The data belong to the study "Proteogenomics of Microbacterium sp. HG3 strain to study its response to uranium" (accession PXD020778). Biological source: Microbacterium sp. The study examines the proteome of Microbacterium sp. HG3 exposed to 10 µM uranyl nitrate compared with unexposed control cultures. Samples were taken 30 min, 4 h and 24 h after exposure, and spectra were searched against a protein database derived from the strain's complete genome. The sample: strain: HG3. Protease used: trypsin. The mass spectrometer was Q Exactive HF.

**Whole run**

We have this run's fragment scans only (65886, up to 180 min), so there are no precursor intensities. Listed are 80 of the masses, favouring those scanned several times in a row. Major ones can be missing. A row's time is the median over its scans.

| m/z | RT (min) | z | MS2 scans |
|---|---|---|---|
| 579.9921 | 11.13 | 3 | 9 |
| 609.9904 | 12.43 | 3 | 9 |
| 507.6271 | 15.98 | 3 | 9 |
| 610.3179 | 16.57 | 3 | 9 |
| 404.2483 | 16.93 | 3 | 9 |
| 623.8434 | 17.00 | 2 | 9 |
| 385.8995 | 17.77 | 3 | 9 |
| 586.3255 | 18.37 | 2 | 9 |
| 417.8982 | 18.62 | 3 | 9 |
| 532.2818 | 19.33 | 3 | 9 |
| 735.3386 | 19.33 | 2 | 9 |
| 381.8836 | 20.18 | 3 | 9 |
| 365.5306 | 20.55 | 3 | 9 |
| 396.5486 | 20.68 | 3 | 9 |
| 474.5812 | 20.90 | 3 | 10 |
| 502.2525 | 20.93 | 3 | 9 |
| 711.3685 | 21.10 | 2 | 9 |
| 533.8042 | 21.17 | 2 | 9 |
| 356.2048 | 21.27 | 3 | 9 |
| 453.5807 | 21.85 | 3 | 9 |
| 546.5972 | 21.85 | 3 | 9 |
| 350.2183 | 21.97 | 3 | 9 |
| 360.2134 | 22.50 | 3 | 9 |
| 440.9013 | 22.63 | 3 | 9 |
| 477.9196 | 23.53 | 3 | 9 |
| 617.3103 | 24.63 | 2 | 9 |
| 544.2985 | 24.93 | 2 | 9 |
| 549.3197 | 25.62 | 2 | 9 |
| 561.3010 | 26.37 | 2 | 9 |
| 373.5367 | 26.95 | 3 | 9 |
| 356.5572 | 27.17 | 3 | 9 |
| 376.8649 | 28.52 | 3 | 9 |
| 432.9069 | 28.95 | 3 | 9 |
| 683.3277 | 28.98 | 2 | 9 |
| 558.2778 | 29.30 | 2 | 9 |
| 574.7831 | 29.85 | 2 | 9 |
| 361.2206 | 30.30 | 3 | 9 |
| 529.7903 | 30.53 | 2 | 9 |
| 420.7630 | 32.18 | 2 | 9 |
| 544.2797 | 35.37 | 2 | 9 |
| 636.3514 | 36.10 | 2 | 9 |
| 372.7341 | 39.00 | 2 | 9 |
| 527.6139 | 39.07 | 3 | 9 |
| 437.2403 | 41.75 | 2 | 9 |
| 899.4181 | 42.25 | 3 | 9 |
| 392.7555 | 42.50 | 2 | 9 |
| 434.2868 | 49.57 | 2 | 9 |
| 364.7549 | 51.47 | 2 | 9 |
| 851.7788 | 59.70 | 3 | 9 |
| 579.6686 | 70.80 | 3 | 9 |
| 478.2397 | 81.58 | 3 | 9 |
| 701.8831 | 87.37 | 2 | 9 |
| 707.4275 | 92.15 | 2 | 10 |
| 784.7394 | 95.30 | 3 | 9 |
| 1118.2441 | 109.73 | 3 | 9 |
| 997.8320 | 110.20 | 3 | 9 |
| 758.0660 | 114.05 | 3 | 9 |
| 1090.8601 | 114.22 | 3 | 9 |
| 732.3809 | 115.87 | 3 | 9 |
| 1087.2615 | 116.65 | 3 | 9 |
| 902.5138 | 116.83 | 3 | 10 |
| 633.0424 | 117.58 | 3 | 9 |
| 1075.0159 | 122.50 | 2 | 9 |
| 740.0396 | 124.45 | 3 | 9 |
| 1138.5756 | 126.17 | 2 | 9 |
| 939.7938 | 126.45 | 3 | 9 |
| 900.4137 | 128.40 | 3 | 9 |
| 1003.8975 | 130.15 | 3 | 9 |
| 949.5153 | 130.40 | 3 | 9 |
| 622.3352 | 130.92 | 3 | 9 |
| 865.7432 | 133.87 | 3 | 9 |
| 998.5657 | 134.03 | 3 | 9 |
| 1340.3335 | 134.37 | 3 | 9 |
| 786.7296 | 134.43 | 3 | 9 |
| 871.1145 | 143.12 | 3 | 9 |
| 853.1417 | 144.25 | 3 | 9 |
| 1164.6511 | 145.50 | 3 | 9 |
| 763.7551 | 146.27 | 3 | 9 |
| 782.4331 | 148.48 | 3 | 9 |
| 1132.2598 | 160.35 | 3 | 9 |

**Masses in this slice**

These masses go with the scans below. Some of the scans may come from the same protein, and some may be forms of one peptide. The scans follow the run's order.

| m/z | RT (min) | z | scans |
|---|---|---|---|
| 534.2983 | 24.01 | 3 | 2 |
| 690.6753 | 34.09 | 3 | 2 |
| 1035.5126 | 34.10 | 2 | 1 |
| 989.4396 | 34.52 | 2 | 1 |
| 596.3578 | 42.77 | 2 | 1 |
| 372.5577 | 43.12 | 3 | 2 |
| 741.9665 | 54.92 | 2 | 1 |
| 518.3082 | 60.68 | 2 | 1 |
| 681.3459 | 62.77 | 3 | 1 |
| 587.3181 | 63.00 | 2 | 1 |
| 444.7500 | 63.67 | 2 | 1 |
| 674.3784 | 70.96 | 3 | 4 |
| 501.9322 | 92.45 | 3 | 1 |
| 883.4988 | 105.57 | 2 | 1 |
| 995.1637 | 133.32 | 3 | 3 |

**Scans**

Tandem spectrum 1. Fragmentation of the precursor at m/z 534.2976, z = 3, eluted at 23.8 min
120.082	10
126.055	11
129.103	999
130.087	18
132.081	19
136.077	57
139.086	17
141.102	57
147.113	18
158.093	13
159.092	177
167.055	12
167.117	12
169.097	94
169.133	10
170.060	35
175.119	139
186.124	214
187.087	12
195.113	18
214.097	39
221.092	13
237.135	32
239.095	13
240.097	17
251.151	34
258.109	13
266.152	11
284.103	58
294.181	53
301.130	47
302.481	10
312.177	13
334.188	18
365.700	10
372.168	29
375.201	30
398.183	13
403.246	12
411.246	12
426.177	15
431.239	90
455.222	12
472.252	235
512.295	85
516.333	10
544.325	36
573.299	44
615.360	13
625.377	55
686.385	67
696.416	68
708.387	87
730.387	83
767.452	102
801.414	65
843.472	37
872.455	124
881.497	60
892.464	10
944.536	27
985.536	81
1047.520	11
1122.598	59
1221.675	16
Peptide candidates:
  GKPPVHLADLTPAER	99%
Annotation: y1 = 175.119 | y3 = 375.201 | y4 = 472.252 | y5 = 573.299 | y6 = 686.385 | y7 = 801.414 | y8 = 872.455 | y9 = 985.536 | y10 = 1122.598 | y11 = 1221.675 | y13 2+ = 708.387 | b2 = 186.124 | y1-NH3 = 158.093 | y4-NH3 = 455.222 | b2-NH3 = 169.097 | b3-NH3 = 266.152 | PPV internal = 294.181 | PVH internal = 334.188 | PPVH internal = 431.239 | PPVHL internal = 544.325 | PPVHLA internal = 615.360
Likely co-fragmented peptide: WNAAITVHR (2+), giving b2 = 301.130 | y2 = 312.177 | b3 = 372.168 | y3 = 411.246 | y4 = 512.295 | y5 = 625.377 | y6 = 696.416 | y7 = 767.452 | y8 = 881.497

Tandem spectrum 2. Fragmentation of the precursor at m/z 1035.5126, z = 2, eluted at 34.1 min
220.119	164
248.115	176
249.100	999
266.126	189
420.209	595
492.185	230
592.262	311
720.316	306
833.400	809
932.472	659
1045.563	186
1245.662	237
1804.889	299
Peptide candidates:
  QHGGETNTSLIVLQGDGSEK	90%
Annotation: y4 = 420.209 | y6 = 592.262 | y7 = 720.316 | y8 = 833.400 | y9 = 932.472 | y10 = 1045.563 | y12 = 1245.662 | y18 = 1804.889 | b2 = 266.126 | b2-H2O = 248.115 | b2-NH3 = 249.100 | b5-NH3 = 492.185

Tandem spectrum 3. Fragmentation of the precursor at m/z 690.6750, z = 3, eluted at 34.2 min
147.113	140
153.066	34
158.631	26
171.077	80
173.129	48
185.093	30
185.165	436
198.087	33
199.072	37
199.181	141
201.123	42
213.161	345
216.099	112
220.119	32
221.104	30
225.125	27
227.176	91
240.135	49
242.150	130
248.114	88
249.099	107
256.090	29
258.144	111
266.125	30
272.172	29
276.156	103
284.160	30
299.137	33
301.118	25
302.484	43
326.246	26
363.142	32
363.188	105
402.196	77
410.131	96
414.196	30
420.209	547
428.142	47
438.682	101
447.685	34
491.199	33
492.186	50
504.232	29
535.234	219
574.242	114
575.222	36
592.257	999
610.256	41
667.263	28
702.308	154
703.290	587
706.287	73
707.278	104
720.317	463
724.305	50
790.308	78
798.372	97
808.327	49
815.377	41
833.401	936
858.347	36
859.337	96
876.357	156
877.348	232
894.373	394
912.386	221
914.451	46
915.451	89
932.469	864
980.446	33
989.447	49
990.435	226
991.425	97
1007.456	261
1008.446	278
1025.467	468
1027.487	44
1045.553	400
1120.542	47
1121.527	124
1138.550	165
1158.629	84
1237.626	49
The same neutral mass as scan 2, at another charge and at about the same time. Recurring here: scan 2's b2, y4, y6, y7, y8, y9 and y10.
Peptide candidates:
  QHGGETNTSLIVLQGDGSEK	99%
Annotation: y1 = 147.113 | y2 = 276.156 | y3 = 363.188 | y4 = 420.209 | y5 = 535.234 | y6 = 592.257 | y7 = 720.317 | y8 = 833.401 | y9 = 932.469 | y10 = 1045.553 | y11 = 1158.629 | b2 = 266.125 | b6 = 610.256 | b7 = 724.305 | b9 = 912.386 | b10 = 1025.467 | b11 = 1138.550 | b12 = 1237.626 | y2-H2O = 258.144 | y4-H2O = 402.196 | y6-H2O = 574.242 | y7-H2O = 702.308 | y7-NH3 = 703.290 | y9-H2O = 914.451 | y9-NH3 = 915.451 | b2-H2O = 248.114 | b2-NH3 = 249.099 | b4-NH3 = 363.142 | b5-H2O = 491.199 | b5-NH3 = 492.186 | b7-H2O = 706.287 | b7-NH3 = 707.278 | b8-NH3 = 808.327 | b9-H2O = 894.373 | b9-H2O 2+ = 447.685 | b10-H2O = 1007.456 | b10-NH3 = 1008.446 | b10-H2O 2+ = 504.232 | b11-H2O = 1120.542 | b11-NH3 = 1121.527 | SL-CO internal = 173.129 | IV-CO internal = 185.165 | TN-H2O internal = 198.087 | LI-CO internal = 199.181 | SL internal = 201.123 | IV internal = 213.161 | TN internal = 216.099 | LI internal = 227.176 | LQ internal = 242.150 | LIV internal = 326.246 | LQGD internal = 414.196

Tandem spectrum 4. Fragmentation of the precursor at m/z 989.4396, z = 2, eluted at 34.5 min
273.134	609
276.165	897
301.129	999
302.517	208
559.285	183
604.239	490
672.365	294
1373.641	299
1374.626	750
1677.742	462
Peptide candidates:
  HYTSDPEQMTDLPADTR selected as M+1	85%
  HYTSDPEQ(deam)MTDLPADTR	5%
The 1 Da shift has two readings: isotope or deamidation.
Annotation for the first candidate: y2 = 276.165 | y5 = 559.285 | y6 = 672.365 | y12 = 1373.641 | b2 = 301.129 | b5 = 604.239 | a2 = 273.134

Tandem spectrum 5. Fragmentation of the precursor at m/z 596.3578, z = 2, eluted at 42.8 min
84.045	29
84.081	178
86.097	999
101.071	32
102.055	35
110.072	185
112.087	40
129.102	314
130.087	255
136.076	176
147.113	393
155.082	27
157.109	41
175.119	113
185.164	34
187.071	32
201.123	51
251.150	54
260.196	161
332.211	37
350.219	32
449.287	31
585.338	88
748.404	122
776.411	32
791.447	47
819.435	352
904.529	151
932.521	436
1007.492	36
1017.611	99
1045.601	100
Peptide candidates:
  RVSIEYALIK	99%
Annotation: y1 = 147.113 | y2 = 260.196 | b5 = 585.338 | b6 = 748.404 | b7 = 819.435 | b8 = 932.521 | b9 = 1045.601 | y1-H2O = 129.102 | y1-NH3 = 130.087 | y9-H2O = 1017.611 | a7 = 791.447 | a8 = 904.529 | SI internal = 201.123 | imm(E-H2O) = 84.045 | imm(K-NH3) = 84.081 | imm(L/I) = 86.097 | imm(E) = 102.055 | imm(R-NH3) = 112.087 | imm(Y) = 136.076

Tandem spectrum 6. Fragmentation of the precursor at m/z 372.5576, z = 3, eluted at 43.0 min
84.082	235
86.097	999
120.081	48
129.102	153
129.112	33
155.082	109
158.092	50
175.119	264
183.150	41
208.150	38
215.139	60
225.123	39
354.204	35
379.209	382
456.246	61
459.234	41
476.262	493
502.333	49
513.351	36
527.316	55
Peptide candidates:
  VKELGLPGFR	90%
Annotation: y1 = 175.119 | y3 = 379.209 | y4 = 476.262 | b5 = 527.316 | y1-NH3 = 158.092 | y4-NH3 = 459.234 | PG internal = 155.082 | imm(K-NH3) = 84.082 | imm(L/I) = 86.097 | imm(F) = 120.081 | imm(R) = 129.112

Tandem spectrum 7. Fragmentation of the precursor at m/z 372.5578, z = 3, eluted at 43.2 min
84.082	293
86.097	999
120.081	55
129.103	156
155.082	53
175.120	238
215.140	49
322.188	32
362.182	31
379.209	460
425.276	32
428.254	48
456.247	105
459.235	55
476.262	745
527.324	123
Same precursor as scan 6 and at about the same time. The peaks in common include that scan's b5, y1, y3 and y4.
Peptide candidates:
  VKELGLPGFR	99%
Annotation: y1 = 175.120 | y2 = 322.188 | y3 = 379.209 | y4 = 476.262 | b5 = 527.324 | y3-NH3 = 362.182 | y4-NH3 = 459.235 | PG internal = 155.082 | KELG internal = 428.254 | imm(K-NH3) = 84.082 | imm(L/I) = 86.097 | imm(F) = 120.081

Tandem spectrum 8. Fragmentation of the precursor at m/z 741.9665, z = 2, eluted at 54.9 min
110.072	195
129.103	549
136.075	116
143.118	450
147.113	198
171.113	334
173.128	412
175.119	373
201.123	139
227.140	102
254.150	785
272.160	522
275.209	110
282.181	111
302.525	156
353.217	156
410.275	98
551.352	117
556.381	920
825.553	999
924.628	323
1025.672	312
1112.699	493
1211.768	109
Peptide candidates:
  GITVSTVGLVPAIKK	99%
Annotation: y1 = 147.113 | y2 = 275.209 | y5 = 556.381 | y8 = 825.553 | y9 = 924.628 | y10 = 1025.672 | y11 = 1112.699 | y12 = 1211.768 | b2 = 171.113 | b3 = 272.160 | y1-H2O = 129.103 | b3-H2O = 254.150 | b4-H2O = 353.217 | a2 = 143.118 | TV-CO internal = 173.128 | TV internal = 201.123 | PAI internal = 282.181 | PAIK internal = 410.275

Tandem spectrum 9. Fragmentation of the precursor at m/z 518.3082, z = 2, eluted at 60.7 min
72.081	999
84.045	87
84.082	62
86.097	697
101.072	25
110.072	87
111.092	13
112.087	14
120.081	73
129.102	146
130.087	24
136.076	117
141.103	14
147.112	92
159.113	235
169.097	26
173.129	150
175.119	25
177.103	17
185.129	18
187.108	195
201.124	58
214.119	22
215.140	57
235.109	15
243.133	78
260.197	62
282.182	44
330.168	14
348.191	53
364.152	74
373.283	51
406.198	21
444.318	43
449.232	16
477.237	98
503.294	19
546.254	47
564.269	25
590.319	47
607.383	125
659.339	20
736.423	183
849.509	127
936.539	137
Peptide candidates:
  VSIEYALIK	99%
Annotation: y1 = 147.112 | y2 = 260.197 | y3 = 373.283 | y4 = 444.318 | y5 = 607.383 | y6 = 736.423 | y7 = 849.509 | y8 = 936.539 | b2 = 187.108 | y1-H2O = 129.102 | y1-NH3 = 130.087 | b2-H2O = 169.097 | b3-H2O = 282.182 | a2 = 159.113 | SI-CO internal = 173.129 | AL internal = 185.129 | SI internal = 201.124 | IE-CO internal = 215.140 | YA internal = 235.109 | IE internal = 243.133 | SIE internal = 330.168 | YAL internal = 348.191 | EYA internal = 364.152 | IEY internal = 406.198 | IEYA internal = 477.237 | imm(V) = 72.081 | imm(E-H2O) = 84.045 | imm(K-NH3) = 84.082 | imm(L/I) = 86.097 | imm(Y) = 136.076

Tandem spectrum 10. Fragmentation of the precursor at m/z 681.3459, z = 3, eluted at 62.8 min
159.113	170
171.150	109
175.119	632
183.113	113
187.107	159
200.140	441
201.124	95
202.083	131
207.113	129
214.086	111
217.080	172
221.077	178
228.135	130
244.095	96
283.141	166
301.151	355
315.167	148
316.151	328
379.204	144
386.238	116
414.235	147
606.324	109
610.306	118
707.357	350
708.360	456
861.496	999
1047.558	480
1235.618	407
Peptide candidates:
  VSNIVFM(ox)GMGEPLANYKR	90%
Annotation: y1 = 175.119 | y7 = 861.496 | y9 = 1047.558 | y11 = 1235.618 | b2 = 187.107 | b3 = 301.151 | b4 = 414.235 | b3-H2O = 283.141 | a2 = 159.113 | a4 = 386.238 | NI-CO internal = 200.140 | SN internal = 202.083 | NI internal = 228.135 | SNI internal = 315.167

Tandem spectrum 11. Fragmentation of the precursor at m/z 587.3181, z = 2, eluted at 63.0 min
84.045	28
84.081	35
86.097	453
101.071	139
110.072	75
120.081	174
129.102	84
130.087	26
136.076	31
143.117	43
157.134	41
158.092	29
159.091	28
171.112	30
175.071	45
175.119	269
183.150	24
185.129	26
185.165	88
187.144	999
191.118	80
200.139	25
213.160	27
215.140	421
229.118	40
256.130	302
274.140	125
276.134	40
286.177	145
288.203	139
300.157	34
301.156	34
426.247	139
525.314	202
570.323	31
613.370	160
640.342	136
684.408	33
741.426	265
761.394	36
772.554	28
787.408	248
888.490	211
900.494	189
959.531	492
Peptide candidates:
  SSVLFDVPGPR	99%
Annotation: y1 = 175.119 | y4 = 426.247 | y5 = 525.314 | y6 = 640.342 | y7 = 787.408 | y8 = 900.494 | b2 = 175.071 | b3 = 274.140 | y1-NH3 = 158.092 | b3-H2O = 256.130 | imm(L/I) = 86.097 | imm(F) = 120.081
Likely co-fragmented peptide: TIAFGAPLVER (2+), giving b2 = 215.140 | b3 = 286.177 | y5 = 613.370 | y6 = 684.408 | y7 = 741.426 | y8 = 888.490 | y9 = 959.531

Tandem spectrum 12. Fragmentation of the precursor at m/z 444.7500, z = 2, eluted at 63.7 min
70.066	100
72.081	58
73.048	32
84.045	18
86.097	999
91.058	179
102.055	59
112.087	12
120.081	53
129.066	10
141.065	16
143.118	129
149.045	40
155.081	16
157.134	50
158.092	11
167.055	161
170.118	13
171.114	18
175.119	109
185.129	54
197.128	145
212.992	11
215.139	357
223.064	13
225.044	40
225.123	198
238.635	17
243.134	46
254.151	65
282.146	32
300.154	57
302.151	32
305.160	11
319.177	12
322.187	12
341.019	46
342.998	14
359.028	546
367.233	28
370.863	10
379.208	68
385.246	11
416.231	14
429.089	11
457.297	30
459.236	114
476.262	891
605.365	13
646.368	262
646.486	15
Compared with scan 6, the neutral mass is about 227.17 Da lighter. Recurring here: that scan's y1, y3 and y4. Moved by the same mass: that scan's b5 to 300.154 (b3 here).
Peptide candidates:
  ELGLPGFR	99%
Annotation: y1 = 175.119 | y2 = 322.187 | y3 = 379.208 | y4 = 476.262 | y4 2+ = 238.635 | y6 = 646.368 | b2 = 243.134 | b3 = 300.154 | y1-NH3 = 158.092 | y2-NH3 = 305.160 | y4-NH3 = 459.236 | b2-H2O = 225.123 | b3-H2O = 282.146 | a1 = 102.055 | a2 = 215.139 | LG-CO internal = 143.118 | PG internal = 155.081 | LG internal = 171.114 | PGF internal = 302.151 | imm(P) = 70.066 | imm(E-H2O) = 84.045 | imm(L/I) = 86.097 | imm(R-NH3) = 112.087 | imm(F) = 120.081

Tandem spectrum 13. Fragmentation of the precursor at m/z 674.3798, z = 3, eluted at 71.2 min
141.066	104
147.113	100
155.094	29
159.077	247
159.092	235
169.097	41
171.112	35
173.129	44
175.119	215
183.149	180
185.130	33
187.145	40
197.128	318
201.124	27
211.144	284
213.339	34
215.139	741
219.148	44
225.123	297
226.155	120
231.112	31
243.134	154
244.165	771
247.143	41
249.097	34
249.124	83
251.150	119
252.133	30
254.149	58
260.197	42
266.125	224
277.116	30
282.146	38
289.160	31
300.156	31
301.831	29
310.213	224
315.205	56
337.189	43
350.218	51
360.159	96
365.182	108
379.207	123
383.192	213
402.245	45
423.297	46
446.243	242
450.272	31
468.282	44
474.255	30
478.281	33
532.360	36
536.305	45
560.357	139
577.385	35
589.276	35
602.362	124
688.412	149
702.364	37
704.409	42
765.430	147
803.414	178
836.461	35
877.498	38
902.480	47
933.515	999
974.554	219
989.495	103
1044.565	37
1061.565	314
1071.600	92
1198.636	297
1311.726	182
Peptide candidates:
  ELGTPLVIHQPAYSILNR	99%
Annotation: y1 = 175.119 | y2 = 289.160 | y3 = 402.245 | y5 = 602.362 | y6 = 765.430 | y7 = 836.461 | y8 = 933.515 | y9 = 1061.565 | y10 = 1198.636 | y11 = 1311.726 | b2 = 243.134 | b3 = 300.156 | b2-H2O = 225.123 | b3-H2O = 282.146 | b4-H2O = 383.192 | a2 = 215.139 | GT-H2O internal = 141.066 | GT internal = 159.077 | PA internal = 169.097 | LG internal = 171.112 | SI-CO internal = 173.129 | PL-CO internal = 183.149 | SI internal = 201.124 | PL internal = 211.144 | IH internal = 251.150 | HQ internal = 266.125 | PLV internal = 310.213 | VIH internal = 350.218 | IHQ internal = 379.207 | PLVI internal = 423.297 | VIHQ internal = 478.281 | PLVIH internal = 560.357 | PLVIHQ internal = 688.412

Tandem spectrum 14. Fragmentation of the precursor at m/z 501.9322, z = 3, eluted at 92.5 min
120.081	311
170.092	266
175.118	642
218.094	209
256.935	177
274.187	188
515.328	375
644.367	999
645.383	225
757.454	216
Peptide candidates:
  NMSTAEIIEQIVR	90%
Annotation: y1 = 175.118 | y2 = 274.187 | y4 = 515.328 | y5 = 644.367 | y6 = 757.454 | a2 = 218.094

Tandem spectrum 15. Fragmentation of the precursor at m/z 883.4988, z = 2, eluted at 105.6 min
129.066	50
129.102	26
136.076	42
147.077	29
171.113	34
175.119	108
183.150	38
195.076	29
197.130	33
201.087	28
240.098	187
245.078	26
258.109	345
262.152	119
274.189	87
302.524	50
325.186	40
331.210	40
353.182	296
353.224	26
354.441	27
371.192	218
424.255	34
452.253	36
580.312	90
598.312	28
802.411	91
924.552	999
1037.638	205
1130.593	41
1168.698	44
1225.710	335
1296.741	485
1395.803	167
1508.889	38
Peptide candidates:
  EQLVAGMLPPLLTEVR	99%
Annotation: y1 = 175.119 | y2 = 274.189 | y8 = 924.552 | y9 = 1037.638 | y11 = 1225.710 | y12 = 1296.741 | y13 = 1395.803 | y14 = 1508.889 | b2 = 258.109 | b3 = 371.192 | b6 = 598.312 | b2-H2O = 240.098 | b3-H2O = 353.182 | b4-H2O = 452.253 | b6-H2O = 580.312 | AG internal = 129.066 | VA internal = 171.113

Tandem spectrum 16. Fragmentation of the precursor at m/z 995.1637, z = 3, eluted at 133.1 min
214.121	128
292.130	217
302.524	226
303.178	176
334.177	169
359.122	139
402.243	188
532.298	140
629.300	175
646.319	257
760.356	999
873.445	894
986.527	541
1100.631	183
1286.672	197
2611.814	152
Peptide candidates:
  STLMNVLYGLYQADEGEILLNDEVQR	60%
  anything else	40%
Annotation: y2 = 303.178 | y3 = 402.243 | y6 = 760.356 | y7 = 873.445 | y8 = 986.527 | b6 = 646.319 | b6-NH3 = 629.300 | YQ internal = 292.130 | LYG internal = 334.177 | NDE internal = 359.122

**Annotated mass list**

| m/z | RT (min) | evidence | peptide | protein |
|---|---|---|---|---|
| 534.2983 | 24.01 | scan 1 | GKPPVHLADLTPAER | rlmN |
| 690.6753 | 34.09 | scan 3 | QHGGETNTSLIVLQGDGSEK | Amino acid ABC transporter permease (A0AAJ5VDF5) |
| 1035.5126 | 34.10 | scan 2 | QHGGETNTSLIVLQGDGSEK | Amino acid ABC transporter permease (A0AAJ5VDF5) |
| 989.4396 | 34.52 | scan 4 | HYTSDPEQMTDLPADTR selected as M+1 | rlmN |
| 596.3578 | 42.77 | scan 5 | RVSIEYALIK | rlmN |
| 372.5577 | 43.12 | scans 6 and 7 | VKELGLPGFR | rlmN |
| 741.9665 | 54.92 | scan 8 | GITVSTVGLVPAIKK | rlmN |
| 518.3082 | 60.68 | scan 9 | VSIEYALIK | rlmN |
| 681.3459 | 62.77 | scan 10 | VSNIVFM(ox)GMGEPLANYKR | rlmN |
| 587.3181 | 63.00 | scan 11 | SSVLFDVPGPR | Amino acid ABC transporter permease (A0AAJ5VDF5) |
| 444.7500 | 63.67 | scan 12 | ELGLPGFR | rlmN |
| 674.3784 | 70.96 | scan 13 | ELGTPLVIHQPAYSILNR | - |
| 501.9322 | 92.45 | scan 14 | NMSTAEIIEQIVR | rlmN |
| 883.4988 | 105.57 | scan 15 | EQLVAGMLPPLLTEVR | rlmN |
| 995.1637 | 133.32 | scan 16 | STLMNVLYGLYQADEGEILLNDEVQR (uncertain) | - |

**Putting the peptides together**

- Scans 1, 4, 5, 6, 7, 8, 9, 10, 12, 14 and 15: 10 peptides of Probable dual-specificity RNA methyltransferase RlmN (rlmN, A0A4Y4BAH4, Microbacterium maritypicum). These scans cover residues 63-77, 81-90, 101-133, 193-205, 228-245, 267-281 and 332-341 of its 433 residues.
- Scans 2, 3 and 11: 2 peptides of Amino acid ABC transporter permease (PWF71_05925, A0AAJ5VDF5, Microbacterium maritypicum). These scans cover residues 2-12 and 279-298 of its 300 residues.